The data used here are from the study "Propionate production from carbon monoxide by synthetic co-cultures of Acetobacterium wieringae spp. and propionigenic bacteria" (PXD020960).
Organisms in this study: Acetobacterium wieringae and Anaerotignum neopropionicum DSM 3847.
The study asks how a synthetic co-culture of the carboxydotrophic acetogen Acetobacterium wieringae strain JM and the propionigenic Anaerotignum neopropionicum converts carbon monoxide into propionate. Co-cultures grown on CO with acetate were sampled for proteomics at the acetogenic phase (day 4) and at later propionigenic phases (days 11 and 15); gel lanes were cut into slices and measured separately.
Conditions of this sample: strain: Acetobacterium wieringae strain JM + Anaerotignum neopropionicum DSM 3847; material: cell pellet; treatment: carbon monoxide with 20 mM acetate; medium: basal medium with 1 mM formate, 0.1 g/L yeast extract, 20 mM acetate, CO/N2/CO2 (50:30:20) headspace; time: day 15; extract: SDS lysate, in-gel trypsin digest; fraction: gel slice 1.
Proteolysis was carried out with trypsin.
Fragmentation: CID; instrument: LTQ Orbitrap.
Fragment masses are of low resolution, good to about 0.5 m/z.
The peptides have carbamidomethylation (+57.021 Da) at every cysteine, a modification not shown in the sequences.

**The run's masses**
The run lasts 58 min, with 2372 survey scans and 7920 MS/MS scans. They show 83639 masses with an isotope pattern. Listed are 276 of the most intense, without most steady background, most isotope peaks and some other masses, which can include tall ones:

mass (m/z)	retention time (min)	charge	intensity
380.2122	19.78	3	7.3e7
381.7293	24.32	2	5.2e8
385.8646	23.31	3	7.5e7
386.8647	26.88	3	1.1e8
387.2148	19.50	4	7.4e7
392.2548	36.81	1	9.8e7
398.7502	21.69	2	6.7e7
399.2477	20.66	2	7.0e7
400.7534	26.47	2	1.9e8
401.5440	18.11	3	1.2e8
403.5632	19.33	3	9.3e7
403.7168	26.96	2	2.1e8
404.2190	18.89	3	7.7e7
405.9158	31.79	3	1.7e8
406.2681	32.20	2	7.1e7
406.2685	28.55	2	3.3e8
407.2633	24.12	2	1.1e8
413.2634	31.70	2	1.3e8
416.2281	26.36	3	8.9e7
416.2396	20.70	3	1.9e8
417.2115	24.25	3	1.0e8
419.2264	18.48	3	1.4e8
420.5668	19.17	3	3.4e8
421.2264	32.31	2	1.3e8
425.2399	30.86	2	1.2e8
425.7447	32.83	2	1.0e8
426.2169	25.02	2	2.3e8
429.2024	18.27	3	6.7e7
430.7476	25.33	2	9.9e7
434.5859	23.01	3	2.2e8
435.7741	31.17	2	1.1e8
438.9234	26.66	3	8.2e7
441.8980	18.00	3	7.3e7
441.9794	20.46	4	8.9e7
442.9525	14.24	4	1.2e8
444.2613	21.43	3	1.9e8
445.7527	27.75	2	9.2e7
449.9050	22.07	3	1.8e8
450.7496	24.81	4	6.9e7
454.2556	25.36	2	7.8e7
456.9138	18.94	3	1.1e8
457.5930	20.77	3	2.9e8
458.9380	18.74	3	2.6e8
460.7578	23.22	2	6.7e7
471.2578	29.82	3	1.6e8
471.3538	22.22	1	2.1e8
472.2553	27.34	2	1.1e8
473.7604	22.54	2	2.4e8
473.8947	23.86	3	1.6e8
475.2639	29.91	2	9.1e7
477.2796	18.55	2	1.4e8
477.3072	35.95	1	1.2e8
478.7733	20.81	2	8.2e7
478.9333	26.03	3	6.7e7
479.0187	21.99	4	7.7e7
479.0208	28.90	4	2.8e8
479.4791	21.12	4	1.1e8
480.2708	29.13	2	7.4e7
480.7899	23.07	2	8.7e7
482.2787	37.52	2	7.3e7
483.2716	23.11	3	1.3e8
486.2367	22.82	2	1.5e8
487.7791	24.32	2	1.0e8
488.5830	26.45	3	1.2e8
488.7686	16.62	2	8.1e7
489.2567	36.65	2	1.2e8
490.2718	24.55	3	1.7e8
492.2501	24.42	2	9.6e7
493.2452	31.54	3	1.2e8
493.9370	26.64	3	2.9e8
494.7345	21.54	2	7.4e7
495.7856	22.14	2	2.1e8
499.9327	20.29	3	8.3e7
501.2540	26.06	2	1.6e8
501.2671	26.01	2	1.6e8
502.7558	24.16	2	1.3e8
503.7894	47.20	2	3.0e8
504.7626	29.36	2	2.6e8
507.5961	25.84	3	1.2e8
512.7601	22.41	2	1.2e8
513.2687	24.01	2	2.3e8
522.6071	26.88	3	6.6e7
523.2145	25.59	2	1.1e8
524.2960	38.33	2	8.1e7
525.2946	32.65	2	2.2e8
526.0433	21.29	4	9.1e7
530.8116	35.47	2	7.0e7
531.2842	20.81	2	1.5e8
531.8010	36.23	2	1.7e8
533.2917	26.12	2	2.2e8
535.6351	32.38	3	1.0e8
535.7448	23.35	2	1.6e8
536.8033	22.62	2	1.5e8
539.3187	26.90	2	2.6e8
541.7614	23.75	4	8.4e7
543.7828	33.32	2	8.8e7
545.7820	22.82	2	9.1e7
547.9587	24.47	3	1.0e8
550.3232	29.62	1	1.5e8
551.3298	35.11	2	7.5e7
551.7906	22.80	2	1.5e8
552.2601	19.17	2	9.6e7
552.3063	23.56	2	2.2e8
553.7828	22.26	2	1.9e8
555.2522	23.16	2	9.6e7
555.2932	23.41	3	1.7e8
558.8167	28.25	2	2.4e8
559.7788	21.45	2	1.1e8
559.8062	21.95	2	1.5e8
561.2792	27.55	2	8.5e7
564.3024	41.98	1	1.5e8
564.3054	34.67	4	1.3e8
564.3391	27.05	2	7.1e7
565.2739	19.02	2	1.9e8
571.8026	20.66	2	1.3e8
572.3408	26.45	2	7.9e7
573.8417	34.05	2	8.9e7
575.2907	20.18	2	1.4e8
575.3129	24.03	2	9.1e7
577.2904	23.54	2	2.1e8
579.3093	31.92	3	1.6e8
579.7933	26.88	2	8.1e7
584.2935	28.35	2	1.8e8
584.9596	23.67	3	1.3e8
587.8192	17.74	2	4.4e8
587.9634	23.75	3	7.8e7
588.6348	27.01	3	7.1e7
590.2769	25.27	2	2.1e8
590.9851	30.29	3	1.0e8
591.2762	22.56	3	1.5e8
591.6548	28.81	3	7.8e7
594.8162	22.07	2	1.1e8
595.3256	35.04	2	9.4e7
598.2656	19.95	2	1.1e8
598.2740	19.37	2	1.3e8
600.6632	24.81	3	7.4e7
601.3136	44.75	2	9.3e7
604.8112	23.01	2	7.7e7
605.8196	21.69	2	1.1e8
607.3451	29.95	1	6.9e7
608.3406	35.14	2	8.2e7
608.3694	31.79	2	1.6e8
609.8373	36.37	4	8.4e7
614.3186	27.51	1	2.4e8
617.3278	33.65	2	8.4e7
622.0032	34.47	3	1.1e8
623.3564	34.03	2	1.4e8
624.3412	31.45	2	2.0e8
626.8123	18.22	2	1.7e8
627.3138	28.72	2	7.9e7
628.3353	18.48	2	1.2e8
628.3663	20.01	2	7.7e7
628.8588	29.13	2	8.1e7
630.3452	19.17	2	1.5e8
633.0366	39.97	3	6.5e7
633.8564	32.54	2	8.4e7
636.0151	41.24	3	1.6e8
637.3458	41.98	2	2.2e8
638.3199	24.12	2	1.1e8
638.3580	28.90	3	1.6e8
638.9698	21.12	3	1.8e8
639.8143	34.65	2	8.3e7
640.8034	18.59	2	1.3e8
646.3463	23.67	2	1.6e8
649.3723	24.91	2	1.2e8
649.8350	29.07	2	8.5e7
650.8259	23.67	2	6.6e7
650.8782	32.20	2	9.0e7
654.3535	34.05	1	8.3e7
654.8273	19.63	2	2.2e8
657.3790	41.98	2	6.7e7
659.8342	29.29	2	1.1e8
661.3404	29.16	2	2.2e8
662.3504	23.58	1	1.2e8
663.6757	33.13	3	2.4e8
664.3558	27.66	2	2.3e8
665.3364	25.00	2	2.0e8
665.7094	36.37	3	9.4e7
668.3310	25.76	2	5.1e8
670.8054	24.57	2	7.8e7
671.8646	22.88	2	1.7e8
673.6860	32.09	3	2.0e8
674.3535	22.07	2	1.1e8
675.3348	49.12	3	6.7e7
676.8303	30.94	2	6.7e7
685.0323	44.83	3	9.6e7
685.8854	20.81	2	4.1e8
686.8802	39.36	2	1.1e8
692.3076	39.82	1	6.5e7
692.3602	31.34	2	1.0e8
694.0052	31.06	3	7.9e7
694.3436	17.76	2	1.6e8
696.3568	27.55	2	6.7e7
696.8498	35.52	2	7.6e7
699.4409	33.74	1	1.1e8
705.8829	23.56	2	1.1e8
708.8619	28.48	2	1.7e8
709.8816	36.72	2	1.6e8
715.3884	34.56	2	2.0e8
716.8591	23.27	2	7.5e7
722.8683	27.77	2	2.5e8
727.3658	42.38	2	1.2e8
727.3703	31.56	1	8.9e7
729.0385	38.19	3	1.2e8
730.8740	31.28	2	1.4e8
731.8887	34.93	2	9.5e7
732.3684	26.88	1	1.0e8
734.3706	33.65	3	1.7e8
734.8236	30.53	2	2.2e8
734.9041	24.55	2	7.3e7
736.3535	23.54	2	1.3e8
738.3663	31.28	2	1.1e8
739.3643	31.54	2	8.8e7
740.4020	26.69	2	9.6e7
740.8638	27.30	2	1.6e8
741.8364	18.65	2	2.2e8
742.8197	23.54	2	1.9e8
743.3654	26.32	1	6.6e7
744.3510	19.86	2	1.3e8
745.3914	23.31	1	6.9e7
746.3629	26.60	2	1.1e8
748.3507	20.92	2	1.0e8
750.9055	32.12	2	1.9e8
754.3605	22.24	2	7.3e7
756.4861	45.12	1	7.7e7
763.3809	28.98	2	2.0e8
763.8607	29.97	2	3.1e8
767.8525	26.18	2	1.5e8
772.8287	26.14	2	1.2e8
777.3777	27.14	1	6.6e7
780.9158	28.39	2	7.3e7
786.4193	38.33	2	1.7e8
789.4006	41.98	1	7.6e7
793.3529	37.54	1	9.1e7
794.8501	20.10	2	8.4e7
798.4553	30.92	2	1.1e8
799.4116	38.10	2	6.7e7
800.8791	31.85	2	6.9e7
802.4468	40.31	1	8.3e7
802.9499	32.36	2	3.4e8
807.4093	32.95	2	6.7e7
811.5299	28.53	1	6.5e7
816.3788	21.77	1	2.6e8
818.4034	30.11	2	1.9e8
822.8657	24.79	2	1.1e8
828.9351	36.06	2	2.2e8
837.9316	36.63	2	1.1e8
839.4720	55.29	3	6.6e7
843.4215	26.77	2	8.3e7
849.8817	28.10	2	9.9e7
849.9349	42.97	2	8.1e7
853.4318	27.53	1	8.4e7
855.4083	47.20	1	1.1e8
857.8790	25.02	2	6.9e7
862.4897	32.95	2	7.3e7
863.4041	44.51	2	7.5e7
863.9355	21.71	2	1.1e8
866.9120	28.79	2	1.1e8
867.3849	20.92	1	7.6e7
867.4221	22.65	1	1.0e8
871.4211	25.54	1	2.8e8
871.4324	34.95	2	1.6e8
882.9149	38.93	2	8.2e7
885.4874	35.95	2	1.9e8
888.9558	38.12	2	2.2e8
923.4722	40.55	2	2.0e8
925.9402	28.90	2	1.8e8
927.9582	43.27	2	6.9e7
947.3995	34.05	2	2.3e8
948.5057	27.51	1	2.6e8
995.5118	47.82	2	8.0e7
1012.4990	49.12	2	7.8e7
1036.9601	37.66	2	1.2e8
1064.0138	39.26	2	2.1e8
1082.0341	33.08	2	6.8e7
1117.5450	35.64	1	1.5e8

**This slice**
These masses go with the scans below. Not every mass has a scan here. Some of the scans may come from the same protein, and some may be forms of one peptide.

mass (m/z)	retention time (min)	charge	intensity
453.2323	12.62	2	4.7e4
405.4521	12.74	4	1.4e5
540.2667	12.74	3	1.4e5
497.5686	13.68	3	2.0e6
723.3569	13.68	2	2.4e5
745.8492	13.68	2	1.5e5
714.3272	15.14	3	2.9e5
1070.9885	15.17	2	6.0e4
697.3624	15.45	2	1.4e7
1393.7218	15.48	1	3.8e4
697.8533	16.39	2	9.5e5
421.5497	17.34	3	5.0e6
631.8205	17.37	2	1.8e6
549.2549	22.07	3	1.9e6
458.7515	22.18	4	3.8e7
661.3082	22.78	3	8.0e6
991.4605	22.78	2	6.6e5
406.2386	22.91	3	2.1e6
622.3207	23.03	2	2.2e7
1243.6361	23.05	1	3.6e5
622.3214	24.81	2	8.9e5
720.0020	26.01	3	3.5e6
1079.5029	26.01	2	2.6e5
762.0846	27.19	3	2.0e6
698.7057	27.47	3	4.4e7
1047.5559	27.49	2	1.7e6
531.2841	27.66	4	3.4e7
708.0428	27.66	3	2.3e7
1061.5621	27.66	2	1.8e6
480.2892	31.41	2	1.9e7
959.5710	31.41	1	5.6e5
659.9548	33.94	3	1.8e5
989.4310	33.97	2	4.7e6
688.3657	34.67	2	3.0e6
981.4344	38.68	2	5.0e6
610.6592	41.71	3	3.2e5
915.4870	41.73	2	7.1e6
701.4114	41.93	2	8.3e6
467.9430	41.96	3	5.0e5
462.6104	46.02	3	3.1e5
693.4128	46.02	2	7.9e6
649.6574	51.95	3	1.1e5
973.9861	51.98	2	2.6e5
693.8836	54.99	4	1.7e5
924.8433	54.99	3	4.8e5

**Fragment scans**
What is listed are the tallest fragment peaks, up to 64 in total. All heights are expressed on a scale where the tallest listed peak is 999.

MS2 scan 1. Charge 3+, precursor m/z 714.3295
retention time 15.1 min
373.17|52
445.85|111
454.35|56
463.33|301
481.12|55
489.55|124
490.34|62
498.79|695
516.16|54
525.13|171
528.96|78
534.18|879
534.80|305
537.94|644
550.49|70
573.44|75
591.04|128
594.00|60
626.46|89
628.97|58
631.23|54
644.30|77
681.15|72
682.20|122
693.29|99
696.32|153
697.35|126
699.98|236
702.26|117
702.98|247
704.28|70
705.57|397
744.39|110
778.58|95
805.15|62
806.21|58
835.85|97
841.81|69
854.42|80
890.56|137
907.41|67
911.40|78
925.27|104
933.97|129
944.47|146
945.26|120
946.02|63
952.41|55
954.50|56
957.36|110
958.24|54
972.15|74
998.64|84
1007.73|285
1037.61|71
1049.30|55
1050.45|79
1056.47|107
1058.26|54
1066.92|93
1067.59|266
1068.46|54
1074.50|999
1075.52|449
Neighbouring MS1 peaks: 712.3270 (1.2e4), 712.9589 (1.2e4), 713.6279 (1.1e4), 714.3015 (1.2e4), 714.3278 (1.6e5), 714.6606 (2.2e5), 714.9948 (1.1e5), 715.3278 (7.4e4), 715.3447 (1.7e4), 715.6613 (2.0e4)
Fragment annotation: {"y9": 890.56, "y9 2+": 445.85, "y10 2+": 489.55, "y11": 1074.50, "y11 2+": 537.94, "y12 2+": 573.44, "y14 2+": 644.30, "y20 2+": 957.36, "b6": 696.32, "b9": 925.27, "b9 2+": 463.33, "b10 2+": 498.79, "b11": 1067.59, "b11 2+": 534.18, "b13 2+": 626.46, "b20 2+": 954.50, "b9-H2O": 907.41, "b8 or b18 2+": 854.42, "b11 isotope": 1068.46, "y11 isotope": 1075.52}
Hits:
1. QVM[Oxidation]SSM[Oxidation]SAAAAPSPAACGTVSK (very likely, 90%)
From: Diol dehydratase small subunit (pduE, A0A1F2PGS5, Acetobacterium wieringae)

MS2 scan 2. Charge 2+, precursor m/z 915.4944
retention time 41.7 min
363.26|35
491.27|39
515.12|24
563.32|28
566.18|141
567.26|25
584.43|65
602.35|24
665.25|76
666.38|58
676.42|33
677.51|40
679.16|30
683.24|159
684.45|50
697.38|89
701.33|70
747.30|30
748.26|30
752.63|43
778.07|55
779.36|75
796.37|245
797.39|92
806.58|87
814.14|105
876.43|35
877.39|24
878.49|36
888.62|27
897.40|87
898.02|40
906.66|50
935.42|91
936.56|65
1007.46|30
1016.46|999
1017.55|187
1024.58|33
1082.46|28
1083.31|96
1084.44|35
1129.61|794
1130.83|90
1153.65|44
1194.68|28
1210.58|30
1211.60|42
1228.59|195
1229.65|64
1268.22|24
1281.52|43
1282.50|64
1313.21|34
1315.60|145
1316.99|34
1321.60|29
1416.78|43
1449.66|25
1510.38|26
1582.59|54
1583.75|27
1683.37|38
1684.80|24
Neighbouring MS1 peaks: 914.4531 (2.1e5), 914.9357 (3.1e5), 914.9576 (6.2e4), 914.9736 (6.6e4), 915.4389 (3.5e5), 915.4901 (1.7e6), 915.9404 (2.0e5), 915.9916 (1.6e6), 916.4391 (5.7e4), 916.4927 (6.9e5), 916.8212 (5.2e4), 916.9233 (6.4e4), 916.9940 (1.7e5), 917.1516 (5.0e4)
Fragment annotation: {"y3": 363.26, "y4": 491.27, "y8": 1016.46, "y9": 1129.61, "y10": 1228.59, "y11": 1315.60, "y12": 1416.78, "b5": 515.12, "b6": 602.35, "b7": 701.33, "b10": 1024.58, "b11": 1153.65, "y10-H2O": 1210.58, "y10-NH3": 1211.60, "b7-H2O": 683.24, "b8-H2O": 796.37, "b10-NH3": 1007.46, "b12-H2O": 1321.60, "b13-H2O": 1449.66, "y8 isotope": 1017.55, "y10 isotope": 1229.65}
Hits:
1. VSINTSVLPIEWQDTK (very likely, 90%)
From: Elongation factor G (fusA_1, A0A136WF04, Anaerotignum neopropionicum)

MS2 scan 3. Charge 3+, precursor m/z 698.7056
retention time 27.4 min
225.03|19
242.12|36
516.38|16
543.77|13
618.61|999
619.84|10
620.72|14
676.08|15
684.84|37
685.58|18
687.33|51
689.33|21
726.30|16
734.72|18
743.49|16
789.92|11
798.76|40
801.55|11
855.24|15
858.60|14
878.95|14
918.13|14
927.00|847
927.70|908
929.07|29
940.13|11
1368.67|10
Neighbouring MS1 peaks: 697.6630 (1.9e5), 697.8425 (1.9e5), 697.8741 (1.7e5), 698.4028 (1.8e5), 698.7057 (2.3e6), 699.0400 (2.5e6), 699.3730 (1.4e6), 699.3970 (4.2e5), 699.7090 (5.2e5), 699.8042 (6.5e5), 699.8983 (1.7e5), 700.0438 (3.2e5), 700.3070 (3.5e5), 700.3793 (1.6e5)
Fragment annotation: {"y12 2+": 684.84, "y14 2+": 798.76, "y16 2+": 927.00, "b2": 242.12, "y16 3+ or b11 2+": 618.61}
Hits:
1. LQPCQVPADKVDQVEVLR (near certain, 99%)
From: Elongation factor G (fusA_1, A0A136WF04, Anaerotignum neopropionicum)

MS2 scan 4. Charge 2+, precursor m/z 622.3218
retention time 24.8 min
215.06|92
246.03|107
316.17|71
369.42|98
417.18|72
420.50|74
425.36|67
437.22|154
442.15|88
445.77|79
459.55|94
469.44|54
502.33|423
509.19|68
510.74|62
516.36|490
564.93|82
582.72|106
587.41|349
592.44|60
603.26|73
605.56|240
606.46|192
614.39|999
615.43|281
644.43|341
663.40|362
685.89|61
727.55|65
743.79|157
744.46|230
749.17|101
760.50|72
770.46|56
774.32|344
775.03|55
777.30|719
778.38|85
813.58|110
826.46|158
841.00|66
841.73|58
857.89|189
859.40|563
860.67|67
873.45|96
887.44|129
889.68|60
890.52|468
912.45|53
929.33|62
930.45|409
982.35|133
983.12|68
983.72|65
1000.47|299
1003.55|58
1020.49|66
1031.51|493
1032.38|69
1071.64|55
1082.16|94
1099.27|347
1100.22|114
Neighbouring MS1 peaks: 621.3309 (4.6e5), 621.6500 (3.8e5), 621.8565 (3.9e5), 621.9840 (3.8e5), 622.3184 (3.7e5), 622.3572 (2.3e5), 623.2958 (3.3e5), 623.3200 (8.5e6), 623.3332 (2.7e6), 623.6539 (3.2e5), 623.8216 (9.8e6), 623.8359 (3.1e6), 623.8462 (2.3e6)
Fragment annotation: {"b5": 614.39, "b5 isotope": 615.43}
Hits:
1. EVCQPLEAVAK (long shot, 35%)
From: Prephenate dehydrogenase (CLNEO_13270, A0A136WFL9, Anaerotignum neopropionicum), if the peptide is right

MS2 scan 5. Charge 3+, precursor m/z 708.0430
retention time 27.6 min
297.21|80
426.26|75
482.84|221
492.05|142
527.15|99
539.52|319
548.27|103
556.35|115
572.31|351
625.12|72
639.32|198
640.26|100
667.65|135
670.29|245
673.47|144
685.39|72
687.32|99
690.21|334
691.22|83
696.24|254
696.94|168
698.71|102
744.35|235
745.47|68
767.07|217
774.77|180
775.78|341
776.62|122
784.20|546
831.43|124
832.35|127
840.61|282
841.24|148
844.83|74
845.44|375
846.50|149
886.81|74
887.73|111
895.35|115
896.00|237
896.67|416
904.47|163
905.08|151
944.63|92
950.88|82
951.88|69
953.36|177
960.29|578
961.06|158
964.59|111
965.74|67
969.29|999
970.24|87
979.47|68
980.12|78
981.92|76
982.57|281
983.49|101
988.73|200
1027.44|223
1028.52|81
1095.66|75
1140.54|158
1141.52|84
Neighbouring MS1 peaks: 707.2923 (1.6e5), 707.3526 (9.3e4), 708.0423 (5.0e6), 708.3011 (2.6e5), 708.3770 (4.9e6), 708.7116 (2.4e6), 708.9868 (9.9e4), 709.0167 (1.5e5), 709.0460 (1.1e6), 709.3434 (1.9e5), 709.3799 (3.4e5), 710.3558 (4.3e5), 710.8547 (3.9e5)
Fragment annotation: {"y6": 572.31, "y7": 687.32, "y8": 744.35, "y9": 845.44, "y10": 982.57, "y10 2+": 492.05, "y11": 1095.66, "y11 2+": 548.27, "y15 2+": 784.20, "y16 2+": 840.61, "y17 2+": 904.47, "y18 2+": 969.29, "b5": 556.35, "b6": 685.39, "b9": 1027.44, "b10": 1140.54, "b11 2+": 639.32, "b12 2+": 690.21, "b14 2+": 775.78, "b15 2+": 832.35, "b17 2+": 896.67, "b19 2+": 988.73, "y10-H2O 2+": 482.84, "b3-H2O": 297.21, "b19-H2O 2+": 979.47, "y7-NH3 or y13 2+": 670.29, "y8 isotope": 745.47, "y9 isotope": 846.50, "y10 isotope": 983.49, "b9 isotope": 1028.52, "b10 isotope": 1141.52}
Hits:
1. GKEQIEVNELHTGDIGALAK (near certain, 99%)
From: Elongation factor G (fusA_1, A0A136WF04, Anaerotignum neopropionicum)

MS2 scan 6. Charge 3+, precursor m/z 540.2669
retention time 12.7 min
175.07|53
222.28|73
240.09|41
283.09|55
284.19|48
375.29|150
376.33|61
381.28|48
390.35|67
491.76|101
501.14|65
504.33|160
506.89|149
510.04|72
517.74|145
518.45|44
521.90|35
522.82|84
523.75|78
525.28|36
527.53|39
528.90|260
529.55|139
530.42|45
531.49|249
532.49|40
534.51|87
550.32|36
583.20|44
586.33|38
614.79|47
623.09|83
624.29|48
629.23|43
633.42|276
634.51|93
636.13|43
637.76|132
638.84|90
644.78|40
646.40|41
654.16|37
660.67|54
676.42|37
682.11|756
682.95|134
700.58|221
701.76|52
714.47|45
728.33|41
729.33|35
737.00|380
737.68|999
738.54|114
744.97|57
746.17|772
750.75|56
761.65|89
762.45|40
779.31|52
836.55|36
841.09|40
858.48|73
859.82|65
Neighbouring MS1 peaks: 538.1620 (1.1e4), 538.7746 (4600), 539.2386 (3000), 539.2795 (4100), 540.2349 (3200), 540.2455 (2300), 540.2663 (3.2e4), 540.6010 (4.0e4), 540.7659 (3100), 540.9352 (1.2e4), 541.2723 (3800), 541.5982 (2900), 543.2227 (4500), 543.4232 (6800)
Fragment annotation: {"y1": 175.07, "y3": 375.29, "y4": 504.33, "y5": 633.42, "y6": 761.65, "y6 2+": 381.28, "y8 2+": 517.74, "y10 2+": 646.40, "y11 2+": 682.11, "y12 2+": 746.17, "b7": 858.48, "b10 2+": 623.09, "y12-H2O 2+": 737.00, "precursor-H2O 3+": 534.51, "y5 isotope": 634.51, "y6 isotope": 762.45}
Hits:
1. KQAQECLKEEAER (near certain, 99%)
From: Small ribosomal subunit protein uS2 (rpsB, A0A136WF63, Anaerotignum neopropionicum)

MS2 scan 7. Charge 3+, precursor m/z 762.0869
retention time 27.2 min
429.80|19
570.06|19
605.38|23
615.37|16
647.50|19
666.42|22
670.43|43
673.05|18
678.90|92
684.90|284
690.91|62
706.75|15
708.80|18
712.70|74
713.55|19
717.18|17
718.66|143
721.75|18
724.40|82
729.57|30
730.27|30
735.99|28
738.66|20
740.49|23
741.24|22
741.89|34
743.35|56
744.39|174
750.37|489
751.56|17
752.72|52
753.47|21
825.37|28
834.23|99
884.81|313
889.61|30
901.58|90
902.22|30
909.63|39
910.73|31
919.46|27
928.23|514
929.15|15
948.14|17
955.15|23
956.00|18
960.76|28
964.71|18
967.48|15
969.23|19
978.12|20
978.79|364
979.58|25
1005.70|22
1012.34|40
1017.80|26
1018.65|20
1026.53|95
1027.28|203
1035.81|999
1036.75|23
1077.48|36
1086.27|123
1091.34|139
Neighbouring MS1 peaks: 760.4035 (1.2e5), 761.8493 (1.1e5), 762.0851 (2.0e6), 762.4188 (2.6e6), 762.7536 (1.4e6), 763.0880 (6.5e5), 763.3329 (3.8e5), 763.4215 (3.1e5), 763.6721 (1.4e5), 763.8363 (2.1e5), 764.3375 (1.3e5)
Fragment annotation: {"y6": 666.42, "y8": 909.63, "y11 2+": 605.38, "y13 2+": 712.70, "y15 2+": 834.23, "y16 2+": 884.81, "y17 2+": 928.23, "y18 2+": 978.79, "y19 2+": 1035.81, "y20 2+": 1086.27, "y20 3+": 724.40, "y19-H2O 2+": 1026.53, "y19-H2O 3+": 684.90}
Hits:
1. LTNTSTQDTLATKENPIVIPK (near certain, 99%)
From: Elongation factor G (fusA_1, A0A136WF04, Anaerotignum neopropionicum)

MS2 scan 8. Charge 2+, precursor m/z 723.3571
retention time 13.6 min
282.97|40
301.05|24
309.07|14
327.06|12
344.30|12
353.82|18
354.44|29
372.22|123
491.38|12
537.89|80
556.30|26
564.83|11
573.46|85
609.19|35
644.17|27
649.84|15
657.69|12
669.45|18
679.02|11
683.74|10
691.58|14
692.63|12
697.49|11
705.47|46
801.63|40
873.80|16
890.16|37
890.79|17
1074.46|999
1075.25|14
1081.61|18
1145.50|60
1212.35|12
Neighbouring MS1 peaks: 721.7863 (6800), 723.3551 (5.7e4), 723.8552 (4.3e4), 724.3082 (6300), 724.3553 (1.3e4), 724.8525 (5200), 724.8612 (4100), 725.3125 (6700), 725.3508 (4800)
Relative to scan 1, the neutral mass is about 695.27 Da lighter. Shared peaks include that scan's y9, y11, y11 2+, y12 2+ and y14 2+. Shifted by that mass: scan 1's b11 to 372.22 (b5 here).
Fragment annotation: {"y9": 890.16, "y11": 1074.46, "y11 2+": 537.89, "y12": 1145.50, "y12 2+": 573.46, "y13 2+": 609.19, "y14 2+": 644.17, "b4": 301.05, "b5": 372.22, "b7": 556.30, "b4-H2O": 282.97}
Hits:
1. SAAAAPSPAACGTVSK (very likely, 90%)
From: Diol dehydratase small subunit (pduE, A0A1F2PGS5, Acetobacterium wieringae)

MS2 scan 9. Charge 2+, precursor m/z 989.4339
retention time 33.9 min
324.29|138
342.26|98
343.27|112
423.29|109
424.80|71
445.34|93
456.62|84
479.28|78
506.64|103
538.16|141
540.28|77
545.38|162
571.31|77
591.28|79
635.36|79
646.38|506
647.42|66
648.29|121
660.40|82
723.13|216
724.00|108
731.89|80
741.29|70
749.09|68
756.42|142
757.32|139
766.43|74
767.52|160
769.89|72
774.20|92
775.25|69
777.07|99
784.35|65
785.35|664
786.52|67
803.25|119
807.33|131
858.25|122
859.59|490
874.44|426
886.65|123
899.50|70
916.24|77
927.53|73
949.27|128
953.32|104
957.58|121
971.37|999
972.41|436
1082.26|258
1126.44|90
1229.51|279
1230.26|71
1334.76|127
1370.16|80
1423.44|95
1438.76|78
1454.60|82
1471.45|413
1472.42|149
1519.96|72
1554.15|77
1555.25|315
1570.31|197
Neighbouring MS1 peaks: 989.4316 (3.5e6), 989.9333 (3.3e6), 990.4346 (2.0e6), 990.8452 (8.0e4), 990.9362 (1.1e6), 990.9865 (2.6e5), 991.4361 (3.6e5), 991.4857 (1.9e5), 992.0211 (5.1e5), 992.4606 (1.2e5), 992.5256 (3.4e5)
Fragment annotation: {"y3": 423.29, "y4": 538.16, "y6": 723.13, "y9": 1082.26, "y10": 1229.51, "y12": 1471.45, "y13": 1570.31, "y14 2+": 859.59, "b6": 749.09, "b9": 1126.44, "b13": 1555.25, "y5-H2O": 591.28, "y8-H2O": 949.27, "b12-NH3": 1423.44, "a4": 479.28, "y6 isotope": 724.00, "y12 isotope": 1472.42}
Hits:
1. FIFVNQM[Oxidation]DDENADFEK (near certain, 99%)
From: Elongation factor G (fusA_1, A0A136WF04, Anaerotignum neopropionicum)

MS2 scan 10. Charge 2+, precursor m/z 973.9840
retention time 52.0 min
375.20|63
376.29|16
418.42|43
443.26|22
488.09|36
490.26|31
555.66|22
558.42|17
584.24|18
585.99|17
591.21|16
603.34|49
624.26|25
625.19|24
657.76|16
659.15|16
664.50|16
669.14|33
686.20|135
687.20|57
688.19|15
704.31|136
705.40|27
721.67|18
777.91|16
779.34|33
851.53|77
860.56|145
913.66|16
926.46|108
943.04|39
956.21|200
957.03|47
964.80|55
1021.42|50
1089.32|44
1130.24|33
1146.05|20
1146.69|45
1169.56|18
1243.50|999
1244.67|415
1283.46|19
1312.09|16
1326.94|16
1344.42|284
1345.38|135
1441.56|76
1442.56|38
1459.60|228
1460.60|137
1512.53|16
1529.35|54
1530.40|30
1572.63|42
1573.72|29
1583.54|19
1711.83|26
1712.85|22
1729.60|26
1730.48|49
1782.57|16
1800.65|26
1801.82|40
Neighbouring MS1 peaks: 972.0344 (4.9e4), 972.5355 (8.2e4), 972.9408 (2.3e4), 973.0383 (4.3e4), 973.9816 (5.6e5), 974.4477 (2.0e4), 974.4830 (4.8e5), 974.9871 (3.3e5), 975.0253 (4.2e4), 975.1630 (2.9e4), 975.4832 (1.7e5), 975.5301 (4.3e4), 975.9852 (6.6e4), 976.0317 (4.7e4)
Fragment annotation: {"y7": 779.34, "y8": 926.46, "y9": 1089.32, "y11": 1243.50, "y12": 1344.42, "y13": 1459.60, "y15 2+": 860.56, "b3": 375.20, "b4": 488.09, "b5": 603.34, "b6": 704.31, "b9": 1021.42, "b11": 1283.46, "b15": 1729.60, "b16": 1800.65, "y13-H2O": 1441.56, "y15-H2O 2+": 851.53, "b6-H2O": 686.20, "b15-H2O": 1711.83, "b3 isotope": 376.29, "b6 isotope": 705.40, "y11 isotope": 1244.67, "y12 isotope": 1345.38, "y13 isotope": 1460.60}
Hits:
1. INFLDTPGYFDFVAEAK (near certain, 99%)
From: Elongation factor G (fusA_1, A0A136WF04, Anaerotignum neopropionicum)

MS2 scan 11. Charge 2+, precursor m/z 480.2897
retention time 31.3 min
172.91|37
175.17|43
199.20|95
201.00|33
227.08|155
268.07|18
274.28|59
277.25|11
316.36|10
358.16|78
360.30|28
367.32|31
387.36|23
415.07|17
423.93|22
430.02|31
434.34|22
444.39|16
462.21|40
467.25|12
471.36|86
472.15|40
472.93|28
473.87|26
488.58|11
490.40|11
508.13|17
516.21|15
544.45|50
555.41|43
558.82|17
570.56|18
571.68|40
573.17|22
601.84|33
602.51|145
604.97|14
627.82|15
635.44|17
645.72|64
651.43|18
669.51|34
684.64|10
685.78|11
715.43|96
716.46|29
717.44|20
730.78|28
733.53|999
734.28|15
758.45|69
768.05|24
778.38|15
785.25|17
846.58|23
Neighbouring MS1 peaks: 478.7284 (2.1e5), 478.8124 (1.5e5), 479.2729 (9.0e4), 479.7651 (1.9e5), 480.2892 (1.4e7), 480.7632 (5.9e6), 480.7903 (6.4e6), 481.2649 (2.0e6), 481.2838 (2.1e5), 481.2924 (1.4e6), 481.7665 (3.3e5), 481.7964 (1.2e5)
Fragment annotation: {"y1": 175.17, "y2": 274.28, "y3": 387.36, "y5": 602.51, "y6": 733.53, "y6 2+": 367.32, "y7": 846.58, "y7 2+": 423.93, "b2": 227.08, "b3": 358.16, "b5": 573.17, "y6-H2O": 715.43, "b5-H2O": 555.41, "b6-NH3": 669.51, "a2": 199.20}
Hits:
1. LLMNTLVR (near certain, 99%)
From: Elongation factor G (fusA_1, A0A136WF04, Anaerotignum neopropionicum)

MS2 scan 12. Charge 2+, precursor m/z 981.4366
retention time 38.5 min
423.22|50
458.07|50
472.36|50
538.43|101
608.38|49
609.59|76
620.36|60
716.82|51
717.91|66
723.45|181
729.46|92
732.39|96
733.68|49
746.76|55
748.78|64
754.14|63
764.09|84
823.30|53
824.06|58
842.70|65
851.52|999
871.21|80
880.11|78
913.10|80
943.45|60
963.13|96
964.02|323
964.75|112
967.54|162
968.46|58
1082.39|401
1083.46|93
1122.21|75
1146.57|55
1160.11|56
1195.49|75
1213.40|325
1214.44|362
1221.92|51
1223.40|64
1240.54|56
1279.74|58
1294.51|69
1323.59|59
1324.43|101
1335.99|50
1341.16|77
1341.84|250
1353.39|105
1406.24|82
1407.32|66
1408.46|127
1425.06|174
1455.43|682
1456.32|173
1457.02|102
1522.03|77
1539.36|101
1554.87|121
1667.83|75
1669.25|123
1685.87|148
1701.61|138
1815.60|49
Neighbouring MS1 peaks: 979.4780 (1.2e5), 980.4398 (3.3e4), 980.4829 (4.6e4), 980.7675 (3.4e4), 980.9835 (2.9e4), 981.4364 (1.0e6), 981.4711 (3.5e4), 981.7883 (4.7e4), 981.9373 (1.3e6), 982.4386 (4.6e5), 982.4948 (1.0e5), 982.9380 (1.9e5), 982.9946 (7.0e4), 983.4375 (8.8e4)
Against scan 9, this peptide measures about 15.99 Da lighter. Recurring here: scan 9's y3, y4, y6 and y9. Shifted by that mass, divided by the ion's charge: scan 9's y10 to 1213.40, y12 to 1455.43, y14 2+ to 851.52.
Fragment annotation: {"y3": 423.22, "y4": 538.43, "y6": 723.45, "y8": 967.54, "y9": 1082.39, "y10": 1213.40, "y11": 1341.84, "y12": 1455.43, "y13": 1554.87, "y14": 1701.61, "y14 2+": 851.52, "b11": 1353.39, "b15": 1815.60, "y10-H2O": 1195.49, "y11-H2O": 1323.59, "y11-NH3": 1324.43, "b6-NH3": 732.39, "y8 isotope": 968.46, "y9 isotope": 1083.46, "y12 isotope": 1456.32}
Hits:
1. FIFVNQMDDENADFEK (near certain, 99%)
From: Elongation factor G (fusA_1, A0A136WF04, Anaerotignum neopropionicum)

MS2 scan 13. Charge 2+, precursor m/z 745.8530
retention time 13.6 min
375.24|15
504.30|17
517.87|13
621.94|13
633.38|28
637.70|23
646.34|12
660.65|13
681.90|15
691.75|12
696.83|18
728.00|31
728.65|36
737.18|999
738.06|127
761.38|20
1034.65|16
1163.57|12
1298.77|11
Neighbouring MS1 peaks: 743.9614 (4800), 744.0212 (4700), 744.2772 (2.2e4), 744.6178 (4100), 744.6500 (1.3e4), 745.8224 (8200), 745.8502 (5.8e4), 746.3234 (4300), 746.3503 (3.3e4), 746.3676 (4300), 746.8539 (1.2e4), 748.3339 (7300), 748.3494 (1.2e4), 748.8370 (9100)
Compared with scan 6, the neutral mass is about 128.09 Da lighter. Shared peaks include scan 6's y3, y4 and y5.
Fragment annotation: {"y3": 375.24, "y4": 504.30, "y5": 633.38, "precursor-H2O 2+": 737.18}
Hits:
1. QAQECLKEEAER (near certain, 99%)
From: Small ribosomal subunit protein uS2 (rpsB, A0A136WF63, Anaerotignum neopropionicum)

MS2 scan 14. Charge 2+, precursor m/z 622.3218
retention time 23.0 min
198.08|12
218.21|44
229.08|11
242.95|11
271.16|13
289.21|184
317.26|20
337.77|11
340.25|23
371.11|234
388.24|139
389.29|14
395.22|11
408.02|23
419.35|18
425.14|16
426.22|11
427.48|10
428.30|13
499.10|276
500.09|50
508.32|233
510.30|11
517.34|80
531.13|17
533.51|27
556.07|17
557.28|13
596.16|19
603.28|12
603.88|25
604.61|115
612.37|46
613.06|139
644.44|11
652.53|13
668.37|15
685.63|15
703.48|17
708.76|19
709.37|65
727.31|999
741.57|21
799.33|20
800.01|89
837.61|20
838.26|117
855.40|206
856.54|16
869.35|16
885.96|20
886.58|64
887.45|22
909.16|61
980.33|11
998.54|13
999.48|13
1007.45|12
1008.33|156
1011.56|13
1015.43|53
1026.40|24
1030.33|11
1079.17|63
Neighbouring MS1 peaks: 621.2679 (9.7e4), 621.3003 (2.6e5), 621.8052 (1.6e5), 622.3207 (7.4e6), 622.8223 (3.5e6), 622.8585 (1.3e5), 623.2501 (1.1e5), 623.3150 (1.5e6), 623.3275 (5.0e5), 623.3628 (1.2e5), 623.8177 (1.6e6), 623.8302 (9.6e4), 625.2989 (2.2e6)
Fragment annotation: {"y2": 218.21, "y3": 317.26, "y4": 388.24, "y8": 855.40, "y9": 1015.43, "y9 2+": 508.32, "b9": 1026.40, "y6-H2O": 612.37, "b3-H2O": 371.11, "b4-H2O": 499.10, "b7-H2O": 838.26, "b9-H2O": 1008.33, "y7 or b6": 727.31, "precursor-H2O 2+": 613.06, "y4 isotope": 389.29, "y8 isotope": 856.54}
Hits:
1. EVCQPLEAVAK (near certain, 99%)
From: Prephenate dehydrogenase (CLNEO_13270, A0A136WFL9, Anaerotignum neopropionicum)

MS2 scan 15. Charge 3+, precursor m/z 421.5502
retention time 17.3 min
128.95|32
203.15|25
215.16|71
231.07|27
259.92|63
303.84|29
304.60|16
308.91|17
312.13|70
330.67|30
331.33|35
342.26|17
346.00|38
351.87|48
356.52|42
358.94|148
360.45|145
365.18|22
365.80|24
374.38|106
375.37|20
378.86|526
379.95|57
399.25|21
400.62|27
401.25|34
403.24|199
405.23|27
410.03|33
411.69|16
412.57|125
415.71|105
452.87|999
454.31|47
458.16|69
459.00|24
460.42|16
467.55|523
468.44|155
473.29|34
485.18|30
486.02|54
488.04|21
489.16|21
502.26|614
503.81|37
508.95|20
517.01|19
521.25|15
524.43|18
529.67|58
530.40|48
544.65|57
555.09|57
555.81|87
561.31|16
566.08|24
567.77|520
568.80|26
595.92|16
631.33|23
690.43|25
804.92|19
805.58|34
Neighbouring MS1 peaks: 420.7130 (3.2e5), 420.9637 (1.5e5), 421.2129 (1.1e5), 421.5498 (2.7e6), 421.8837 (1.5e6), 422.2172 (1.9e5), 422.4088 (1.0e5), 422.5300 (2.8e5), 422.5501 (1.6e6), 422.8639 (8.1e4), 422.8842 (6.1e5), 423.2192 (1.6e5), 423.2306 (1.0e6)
Fragment annotation: {"y7 2+": 403.24, "y8 2+": 452.87, "y9 2+": 502.26, "y10 2+": 567.77, "y10 3+": 378.86, "b2": 128.95, "b3": 259.92, "b4": 358.94, "b5": 458.16, "b11 2+": 544.65, "precursor-H2O 3+": 415.71, "b5 isotope": 459.00}
Hits:
1. GAMVVDCAGVKR (near certain, 99%)
From: Prephenate dehydrogenase (CLNEO_13270, A0A136WFL9, Anaerotignum neopropionicum)

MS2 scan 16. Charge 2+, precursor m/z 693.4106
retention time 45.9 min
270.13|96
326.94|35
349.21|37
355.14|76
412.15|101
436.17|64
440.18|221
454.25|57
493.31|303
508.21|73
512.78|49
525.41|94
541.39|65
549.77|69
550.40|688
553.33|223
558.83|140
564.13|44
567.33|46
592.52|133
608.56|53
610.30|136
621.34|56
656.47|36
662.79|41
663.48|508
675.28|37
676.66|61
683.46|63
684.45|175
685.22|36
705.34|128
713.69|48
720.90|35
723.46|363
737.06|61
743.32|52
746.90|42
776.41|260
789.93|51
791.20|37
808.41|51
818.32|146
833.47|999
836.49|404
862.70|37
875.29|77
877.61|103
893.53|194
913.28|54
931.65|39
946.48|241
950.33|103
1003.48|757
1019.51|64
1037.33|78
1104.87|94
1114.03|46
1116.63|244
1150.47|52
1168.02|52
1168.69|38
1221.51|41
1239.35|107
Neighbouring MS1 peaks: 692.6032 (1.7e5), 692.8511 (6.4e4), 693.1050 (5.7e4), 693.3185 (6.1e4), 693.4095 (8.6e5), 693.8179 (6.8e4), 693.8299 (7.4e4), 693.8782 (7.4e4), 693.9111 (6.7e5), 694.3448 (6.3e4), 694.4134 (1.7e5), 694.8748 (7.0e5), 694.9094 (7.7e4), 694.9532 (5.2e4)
Fragment annotation: {"y3": 349.21, "y4": 436.17, "y5": 493.31, "y6": 550.40, "y7": 663.48, "y8": 776.41, "y9": 833.47, "y10": 946.48, "y11": 1003.48, "y12": 1116.63, "y12 2+": 558.83, "b3": 270.13, "b5": 440.18, "b6": 553.33, "b7": 610.30, "b8": 723.46, "b9": 836.49, "b10": 893.53, "b13": 1168.69, "b8-H2O": 705.34, "b12-H2O": 1019.51, "a4": 355.14, "a5": 412.15, "a6": 525.41, "precursor-H2O 2+": 684.45}
Hits:
1. IGVIGLGLIGGSMAK (near certain, 99%)
From: Prephenate dehydrogenase (CLNEO_13270, A0A136WFL9, Anaerotignum neopropionicum)

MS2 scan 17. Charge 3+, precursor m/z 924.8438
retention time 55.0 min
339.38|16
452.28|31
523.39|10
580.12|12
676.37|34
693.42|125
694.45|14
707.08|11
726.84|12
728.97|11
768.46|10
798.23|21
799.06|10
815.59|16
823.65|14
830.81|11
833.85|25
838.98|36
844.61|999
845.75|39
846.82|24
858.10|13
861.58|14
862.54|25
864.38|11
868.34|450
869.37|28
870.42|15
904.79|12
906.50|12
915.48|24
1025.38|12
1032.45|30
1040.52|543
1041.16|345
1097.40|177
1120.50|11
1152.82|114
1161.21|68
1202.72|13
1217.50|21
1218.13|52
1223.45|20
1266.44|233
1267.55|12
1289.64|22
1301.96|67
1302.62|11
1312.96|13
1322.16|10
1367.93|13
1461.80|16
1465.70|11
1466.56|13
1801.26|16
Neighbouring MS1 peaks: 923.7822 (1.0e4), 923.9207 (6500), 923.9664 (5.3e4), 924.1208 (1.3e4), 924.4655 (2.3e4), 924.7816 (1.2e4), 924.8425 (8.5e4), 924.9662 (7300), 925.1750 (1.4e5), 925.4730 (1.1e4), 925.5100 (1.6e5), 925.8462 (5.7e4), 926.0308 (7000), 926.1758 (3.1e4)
Fragment annotation: {"y18 2+": 1040.52, "y19 2+": 1097.40, "y20 2+": 1161.21, "y21 2+": 1218.13, "y22 2+": 1266.44, "y22 3+": 844.61, "y23 2+": 1301.96, "y23 3+": 868.34, "b5": 452.28, "b7": 693.42, "y8-NH3": 915.48, "y11-NH3": 1289.64, "b7-NH3": 676.37, "b7 isotope": 694.45}
Hits:
1. AVAPLQIPFNDENGNFIGFINLIKK (very likely, 90%)
From: Elongation factor G (fusA_1, A0A136WF04, Anaerotignum neopropionicum)

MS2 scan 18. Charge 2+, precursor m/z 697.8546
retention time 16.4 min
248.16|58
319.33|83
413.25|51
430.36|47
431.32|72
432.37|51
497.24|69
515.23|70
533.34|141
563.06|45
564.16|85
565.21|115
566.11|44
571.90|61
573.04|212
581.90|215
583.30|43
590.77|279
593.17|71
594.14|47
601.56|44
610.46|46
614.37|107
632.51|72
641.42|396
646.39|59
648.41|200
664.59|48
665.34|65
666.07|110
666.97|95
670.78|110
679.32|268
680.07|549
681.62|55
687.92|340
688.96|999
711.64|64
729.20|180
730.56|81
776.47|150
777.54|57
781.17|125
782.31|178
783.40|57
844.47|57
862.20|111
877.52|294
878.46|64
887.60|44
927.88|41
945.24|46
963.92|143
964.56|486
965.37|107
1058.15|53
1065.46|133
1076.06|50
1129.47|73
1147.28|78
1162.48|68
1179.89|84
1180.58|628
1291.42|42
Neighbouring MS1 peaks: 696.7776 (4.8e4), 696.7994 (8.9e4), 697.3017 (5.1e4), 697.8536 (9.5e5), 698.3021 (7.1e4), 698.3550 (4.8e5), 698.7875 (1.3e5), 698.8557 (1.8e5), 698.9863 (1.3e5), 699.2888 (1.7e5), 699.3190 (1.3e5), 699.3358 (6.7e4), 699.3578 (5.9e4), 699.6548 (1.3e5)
Fragment annotation: {"y2": 248.16, "y3": 319.33, "y4": 432.37, "y5": 533.34, "y6": 648.41, "y7": 776.47, "y8": 877.52, "y9": 964.56, "y10": 1065.46, "y11": 1180.58, "y11 2+": 590.77, "y12 2+": 641.42, "b4": 431.32, "y11-H2O 2+": 581.90, "b4-H2O": 413.25, "b8-H2O": 844.47, "precursor-H2O 2+": 688.96, "y7 isotope": 777.54, "y8 isotope": 878.46, "y9 isotope": 965.37}
Hits:
1. LTN[Deamidated]TSTQDTLATK (near certain, 99%)
From: Elongation factor G (fusA_1, A0A136WF04, Anaerotignum neopropionicum)

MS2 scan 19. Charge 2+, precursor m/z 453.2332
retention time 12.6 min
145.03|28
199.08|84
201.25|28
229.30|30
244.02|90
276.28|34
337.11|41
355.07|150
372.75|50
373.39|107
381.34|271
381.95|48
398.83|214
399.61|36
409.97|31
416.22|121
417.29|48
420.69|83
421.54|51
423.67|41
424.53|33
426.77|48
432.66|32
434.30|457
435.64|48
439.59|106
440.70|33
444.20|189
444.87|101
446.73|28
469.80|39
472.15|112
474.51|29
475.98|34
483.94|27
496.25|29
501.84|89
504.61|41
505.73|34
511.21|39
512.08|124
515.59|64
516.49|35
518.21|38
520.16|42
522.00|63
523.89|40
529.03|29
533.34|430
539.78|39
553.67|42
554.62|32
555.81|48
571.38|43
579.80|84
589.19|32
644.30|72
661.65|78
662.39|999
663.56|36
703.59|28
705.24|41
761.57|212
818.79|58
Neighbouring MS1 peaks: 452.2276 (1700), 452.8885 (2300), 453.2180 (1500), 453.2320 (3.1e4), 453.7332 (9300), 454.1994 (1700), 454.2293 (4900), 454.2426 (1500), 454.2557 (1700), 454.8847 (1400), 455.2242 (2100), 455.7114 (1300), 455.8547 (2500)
Fragment annotation: {"y2": 276.28, "y4": 434.30, "y5": 533.34, "y6": 662.39, "y7": 761.57, "y7 2+": 381.34, "b2": 145.03, "b3": 244.02, "b4": 373.39, "b5": 472.15, "y4-H2O": 416.22, "y6-H2O": 644.30, "b4-H2O": 355.07, "precursor-H2O 2+": 444.20, "y6 isotope": 663.56}
Hits:
1. SGVEVGTEK (near certain, 99%)
From: Elongation factor G (fusA_1, A0A136WF04, Anaerotignum neopropionicum)

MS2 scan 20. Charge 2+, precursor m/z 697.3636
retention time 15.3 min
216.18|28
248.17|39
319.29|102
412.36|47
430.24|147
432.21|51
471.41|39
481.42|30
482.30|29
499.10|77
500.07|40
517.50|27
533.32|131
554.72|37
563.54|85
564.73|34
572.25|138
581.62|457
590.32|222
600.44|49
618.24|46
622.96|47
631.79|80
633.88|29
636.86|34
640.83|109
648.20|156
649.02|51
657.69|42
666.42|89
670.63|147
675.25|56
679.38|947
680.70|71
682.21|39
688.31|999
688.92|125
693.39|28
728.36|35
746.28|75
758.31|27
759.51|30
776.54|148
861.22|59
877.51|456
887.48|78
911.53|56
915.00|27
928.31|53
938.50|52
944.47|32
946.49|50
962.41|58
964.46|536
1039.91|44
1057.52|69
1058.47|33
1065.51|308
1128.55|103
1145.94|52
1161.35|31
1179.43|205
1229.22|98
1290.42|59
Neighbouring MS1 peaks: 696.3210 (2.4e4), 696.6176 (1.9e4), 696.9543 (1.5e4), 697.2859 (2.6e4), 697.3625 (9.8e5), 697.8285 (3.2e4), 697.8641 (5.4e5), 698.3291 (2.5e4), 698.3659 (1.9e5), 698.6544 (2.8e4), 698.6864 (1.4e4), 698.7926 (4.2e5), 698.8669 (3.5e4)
Compared with scan 18, the neutral mass is about 0.98 Da lighter. The peaks in common include scan 18's y3, y4, y5, y6, y7, y8, y9 and y10.
Fragment annotation: {"y2": 248.17, "y3": 319.29, "y4": 432.21, "y5": 533.32, "y6": 648.20, "y7": 776.54, "y8": 877.51, "y9": 964.46, "y10": 1065.51, "y11": 1179.43, "y12 2+": 640.83, "b4": 430.24, "b6": 618.24, "b7": 746.28, "b8": 861.22, "b9": 962.41, "y7-H2O": 758.31, "y7-NH3": 759.51, "y9-H2O": 946.49, "y11-H2O 2+": 581.62, "y12-H2O 2+": 631.79, "b4-H2O": 412.36, "b5-H2O": 499.10, "b7-H2O": 728.36, "b9-H2O": 944.47, "b10-H2O": 1057.52, "b11-H2O": 1128.55, "y11 2+ or a6": 590.32, "precursor-H2O 2+": 688.31, "y6 isotope": 649.02}
Hits:
1. LTNTSTQDTLATK (near certain, 99%)
From: Elongation factor G (fusA_1, A0A136WF04, Anaerotignum neopropionicum)

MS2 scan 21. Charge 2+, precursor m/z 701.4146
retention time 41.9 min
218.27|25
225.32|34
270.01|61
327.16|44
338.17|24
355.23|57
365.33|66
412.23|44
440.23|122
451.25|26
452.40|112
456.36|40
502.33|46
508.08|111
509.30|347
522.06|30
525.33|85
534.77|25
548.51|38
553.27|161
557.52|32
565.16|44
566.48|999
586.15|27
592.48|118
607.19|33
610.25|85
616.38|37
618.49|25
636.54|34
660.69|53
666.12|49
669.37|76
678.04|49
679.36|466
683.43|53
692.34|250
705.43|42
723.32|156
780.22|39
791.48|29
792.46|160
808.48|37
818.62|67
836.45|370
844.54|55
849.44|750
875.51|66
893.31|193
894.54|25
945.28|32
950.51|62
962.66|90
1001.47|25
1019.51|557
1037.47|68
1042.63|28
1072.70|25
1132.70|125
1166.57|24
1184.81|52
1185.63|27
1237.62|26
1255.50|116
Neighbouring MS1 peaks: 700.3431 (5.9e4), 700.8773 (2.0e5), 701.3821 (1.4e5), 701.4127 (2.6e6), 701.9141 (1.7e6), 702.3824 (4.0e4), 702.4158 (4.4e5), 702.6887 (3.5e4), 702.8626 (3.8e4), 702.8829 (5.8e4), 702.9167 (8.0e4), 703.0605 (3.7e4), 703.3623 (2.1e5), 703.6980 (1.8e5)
Relative to scan 16, the neutral mass is about 16.01 Da heavier. Recurring here: scan 16's b3, b5, b6, b7, b8, b9 and b10. Shifted by that mass: scan 16's b13 to 1184.81, y4 to 452.40, y5 to 509.30, y7 to 679.36, y8 to 792.46.
Fragment annotation: {"y2": 218.27, "y4": 452.40, "y5": 509.30, "y7": 679.36, "y8": 792.46, "y9": 849.44, "y10": 962.66, "y11": 1019.51, "y12": 1132.70, "y13 2+": 616.38, "b3": 270.01, "b5": 440.23, "b6": 553.27, "b7": 610.25, "b8": 723.32, "b9": 836.45, "b10": 893.31, "b11": 950.51, "b12": 1037.47, "b13": 1184.81, "b14": 1255.50, "y11-H2O": 1001.47, "b7-H2O": 592.48, "b8-H2O": 705.43, "b9-H2O": 818.62, "b10-H2O": 875.51, "b13-H2O": 1166.57, "b14-H2O": 1237.62, "a4": 355.23, "a5": 412.23, "a6": 525.33, "y6 or y12 2+": 566.48, "precursor-H2O 2+": 692.34, "b13 isotope": 1185.63}
Hits:
1. IGVIGLGLIGGSM[Oxidation]AK (near certain, 99%)
From: Prephenate dehydrogenase (CLNEO_13270, A0A136WFL9, Anaerotignum neopropionicum)

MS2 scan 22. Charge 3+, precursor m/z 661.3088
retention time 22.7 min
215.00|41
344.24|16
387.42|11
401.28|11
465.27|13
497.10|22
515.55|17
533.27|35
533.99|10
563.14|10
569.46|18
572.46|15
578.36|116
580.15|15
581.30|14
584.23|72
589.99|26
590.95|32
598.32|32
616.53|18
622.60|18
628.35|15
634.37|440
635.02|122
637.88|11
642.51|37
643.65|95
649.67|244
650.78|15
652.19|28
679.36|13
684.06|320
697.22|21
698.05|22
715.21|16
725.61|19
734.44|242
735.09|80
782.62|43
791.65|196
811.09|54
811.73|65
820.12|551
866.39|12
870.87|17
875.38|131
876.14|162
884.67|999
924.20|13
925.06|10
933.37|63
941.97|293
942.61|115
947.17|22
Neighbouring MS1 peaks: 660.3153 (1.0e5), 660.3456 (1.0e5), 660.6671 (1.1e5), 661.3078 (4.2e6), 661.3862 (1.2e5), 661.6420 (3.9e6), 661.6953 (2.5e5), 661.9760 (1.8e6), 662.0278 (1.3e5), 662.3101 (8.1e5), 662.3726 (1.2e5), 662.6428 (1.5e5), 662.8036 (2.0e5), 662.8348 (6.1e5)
Fragment annotation: {"y8 2+": 533.27, "y9 2+": 590.95, "y10 2+": 634.37, "y11 2+": 684.06, "y12 2+": 734.44, "y13 2+": 791.65, "y14 2+": 820.12, "y15 2+": 884.67, "y16 2+": 941.97, "b2": 215.00, "y14-H2O 2+": 811.09, "y15-H2O 2+": 875.38, "b5-H2O": 497.10, "b6-H2O": 598.32, "b7-H2O": 697.22}
Hits:
1. VDEGNTVSDYEAEEIRR (near certain, 99%)
From: Elongation factor G (fusA_1, A0A136WF04, Anaerotignum neopropionicum)

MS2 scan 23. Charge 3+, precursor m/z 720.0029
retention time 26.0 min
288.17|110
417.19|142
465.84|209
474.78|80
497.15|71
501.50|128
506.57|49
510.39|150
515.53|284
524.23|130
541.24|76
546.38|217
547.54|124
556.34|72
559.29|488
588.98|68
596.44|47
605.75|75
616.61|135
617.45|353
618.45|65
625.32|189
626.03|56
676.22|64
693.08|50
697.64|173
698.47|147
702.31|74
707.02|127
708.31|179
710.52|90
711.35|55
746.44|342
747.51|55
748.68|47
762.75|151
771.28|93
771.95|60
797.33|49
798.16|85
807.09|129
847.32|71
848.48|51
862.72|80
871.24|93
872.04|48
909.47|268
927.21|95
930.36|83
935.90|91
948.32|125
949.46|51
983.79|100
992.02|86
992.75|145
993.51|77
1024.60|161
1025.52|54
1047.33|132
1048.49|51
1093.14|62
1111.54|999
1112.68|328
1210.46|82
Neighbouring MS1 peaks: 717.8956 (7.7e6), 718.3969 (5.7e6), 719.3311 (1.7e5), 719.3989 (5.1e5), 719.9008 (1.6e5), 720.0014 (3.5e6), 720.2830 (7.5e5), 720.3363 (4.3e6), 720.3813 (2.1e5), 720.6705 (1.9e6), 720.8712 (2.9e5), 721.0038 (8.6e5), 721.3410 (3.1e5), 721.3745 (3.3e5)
Fragment annotation: {"y2": 288.17, "y3": 417.19, "y4": 546.38, "y5": 617.45, "y6": 746.44, "y7": 909.47, "y8": 1024.60, "y9": 1111.54, "y9 2+": 556.34, "y10": 1210.46, "y10 2+": 605.75, "b6": 676.22, "b8": 847.32, "b9": 948.32, "b9 2+": 474.78, "b10 2+": 524.23, "b12 2+": 625.32, "b13 2+": 707.02, "b14 2+": 771.28, "b15 2+": 807.09, "b16 2+": 871.24, "b17 2+": 935.90, "b18 2+": 992.75, "b9-H2O 2+": 465.84, "b10-H2O 2+": 515.53, "b17-H2O 2+": 927.21, "y5 isotope": 618.45, "y6 isotope": 747.51, "b9 isotope": 949.46, "y8 isotope": 1025.52, "y9 isotope": 1112.68}
Hits:
1. FGKVDEGNTVSDYEAEEIR (near certain, 99%)
From: Elongation factor G (fusA_1, A0A136WF04, Anaerotignum neopropionicum)

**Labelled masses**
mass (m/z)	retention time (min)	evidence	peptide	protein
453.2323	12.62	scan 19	SGVEVGTEK	Elongation factor G (A0A136WF04)
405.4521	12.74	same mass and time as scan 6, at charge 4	KQAQECLKEEAER	rpsB
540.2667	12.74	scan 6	KQAQECLKEEAER	rpsB
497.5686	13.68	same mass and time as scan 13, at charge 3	QAQECLKEEAER	rpsB
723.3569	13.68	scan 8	SAAAAPSPAACGTVSK	pduE
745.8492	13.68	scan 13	QAQECLKEEAER	rpsB
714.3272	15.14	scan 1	QVM[Oxidation]SSM[Oxidation]SAAAAPSPAACGTVSK	pduE
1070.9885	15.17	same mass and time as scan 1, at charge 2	QVM[Oxidation]SSM[Oxidation]SAAAAPSPAACGTVSK	pduE
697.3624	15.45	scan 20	LTNTSTQDTLATK	Elongation factor G (A0A136WF04)
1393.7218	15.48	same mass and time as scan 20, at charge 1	LTNTSTQDTLATK	Elongation factor G (A0A136WF04)
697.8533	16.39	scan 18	LTN[Deamidated]TSTQDTLATK	Elongation factor G (A0A136WF04)
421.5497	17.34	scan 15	GAMVVDCAGVKR	Prephenate dehydrogenase (A0A136WFL9)
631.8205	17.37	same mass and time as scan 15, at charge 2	GAMVVDCAGVKR	Prephenate dehydrogenase (A0A136WFL9)
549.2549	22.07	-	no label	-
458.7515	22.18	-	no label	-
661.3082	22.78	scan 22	VDEGNTVSDYEAEEIRR	Elongation factor G (A0A136WF04)
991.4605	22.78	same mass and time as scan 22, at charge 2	VDEGNTVSDYEAEEIRR	Elongation factor G (A0A136WF04)
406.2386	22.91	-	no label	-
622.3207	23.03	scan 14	EVCQPLEAVAK	Prephenate dehydrogenase (A0A136WFL9)
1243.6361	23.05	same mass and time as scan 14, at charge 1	EVCQPLEAVAK	Prephenate dehydrogenase (A0A136WFL9)
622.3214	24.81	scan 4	EVCQPLEAVAK (only a guess)	Prephenate dehydrogenase (A0A136WFL9), if the peptide is right
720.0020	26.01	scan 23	FGKVDEGNTVSDYEAEEIR	Elongation factor G (A0A136WF04)
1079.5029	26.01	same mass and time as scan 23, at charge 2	FGKVDEGNTVSDYEAEEIR	Elongation factor G (A0A136WF04)
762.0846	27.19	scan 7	LTNTSTQDTLATKENPIVIPK	Elongation factor G (A0A136WF04)
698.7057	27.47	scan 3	LQPCQVPADKVDQVEVLR	Elongation factor G (A0A136WF04)
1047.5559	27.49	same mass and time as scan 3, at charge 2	LQPCQVPADKVDQVEVLR	Elongation factor G (A0A136WF04)
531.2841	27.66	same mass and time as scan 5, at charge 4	GKEQIEVNELHTGDIGALAK	Elongation factor G (A0A136WF04)
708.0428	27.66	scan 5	GKEQIEVNELHTGDIGALAK	Elongation factor G (A0A136WF04)
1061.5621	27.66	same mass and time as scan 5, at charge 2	GKEQIEVNELHTGDIGALAK	Elongation factor G (A0A136WF04)
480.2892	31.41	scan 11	LLMNTLVR	Elongation factor G (A0A136WF04)
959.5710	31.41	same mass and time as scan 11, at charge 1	LLMNTLVR	Elongation factor G (A0A136WF04)
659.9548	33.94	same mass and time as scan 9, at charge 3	FIFVNQM[Oxidation]DDENADFEK	Elongation factor G (A0A136WF04)
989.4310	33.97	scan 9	FIFVNQM[Oxidation]DDENADFEK	Elongation factor G (A0A136WF04)
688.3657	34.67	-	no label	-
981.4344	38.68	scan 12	FIFVNQMDDENADFEK	Elongation factor G (A0A136WF04)
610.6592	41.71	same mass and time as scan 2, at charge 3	VSINTSVLPIEWQDTK	Elongation factor G (A0A136WF04)
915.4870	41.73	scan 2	VSINTSVLPIEWQDTK	Elongation factor G (A0A136WF04)
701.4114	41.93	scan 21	IGVIGLGLIGGSM[Oxidation]AK	Prephenate dehydrogenase (A0A136WFL9)
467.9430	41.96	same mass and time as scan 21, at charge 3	IGVIGLGLIGGSM[Oxidation]AK	Prephenate dehydrogenase (A0A136WFL9)
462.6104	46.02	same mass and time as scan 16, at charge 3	IGVIGLGLIGGSMAK	Prephenate dehydrogenase (A0A136WFL9)
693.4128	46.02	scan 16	IGVIGLGLIGGSMAK	Prephenate dehydrogenase (A0A136WFL9)
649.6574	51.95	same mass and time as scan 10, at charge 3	INFLDTPGYFDFVAEAK	Elongation factor G (A0A136WF04)
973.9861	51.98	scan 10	INFLDTPGYFDFVAEAK	Elongation factor G (A0A136WF04)
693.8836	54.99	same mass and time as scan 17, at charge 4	AVAPLQIPFNDENGNFIGFINLIKK	Elongation factor G (A0A136WF04)
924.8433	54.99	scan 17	AVAPLQIPFNDENGNFIGFINLIKK	Elongation factor G (A0A136WF04)

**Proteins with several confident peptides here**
- Scans 1 and 8: 2 peptides of Diol dehydratase small subunit (pduE, A0A1F2PGS5, Acetobacterium wieringae). These scans cover residues 13-34 of its 167 residues.
- Scans 2, 3, 5, 7, 9, 10, 11, 12, 17, 18, 19, 20, 22 and 23: 12 peptides of Elongation factor G (fusA_1, A0A136WF04, Anaerotignum neopropionicum). These scans cover residues 39-58, 60-92, 109-117, 130-145, 157-181, 191-208, 266-273 and 355-395 of its 692 residues.
- Scans 6 and 13: 2 peptides of Small ribosomal subunit protein uS2 (rpsB, A0A136WF63, Anaerotignum neopropionicum). These scans cover residues 74-86 of its 240 residues.
- Scans 14, 15, 16 and 21: 3 peptides of Prephenate dehydrogenase (CLNEO_13270, A0A136WFL9, Anaerotignum neopropionicum). These scans cover residues 3-17 and 84-106 of its 282 residues. Scan 4 may belong here too.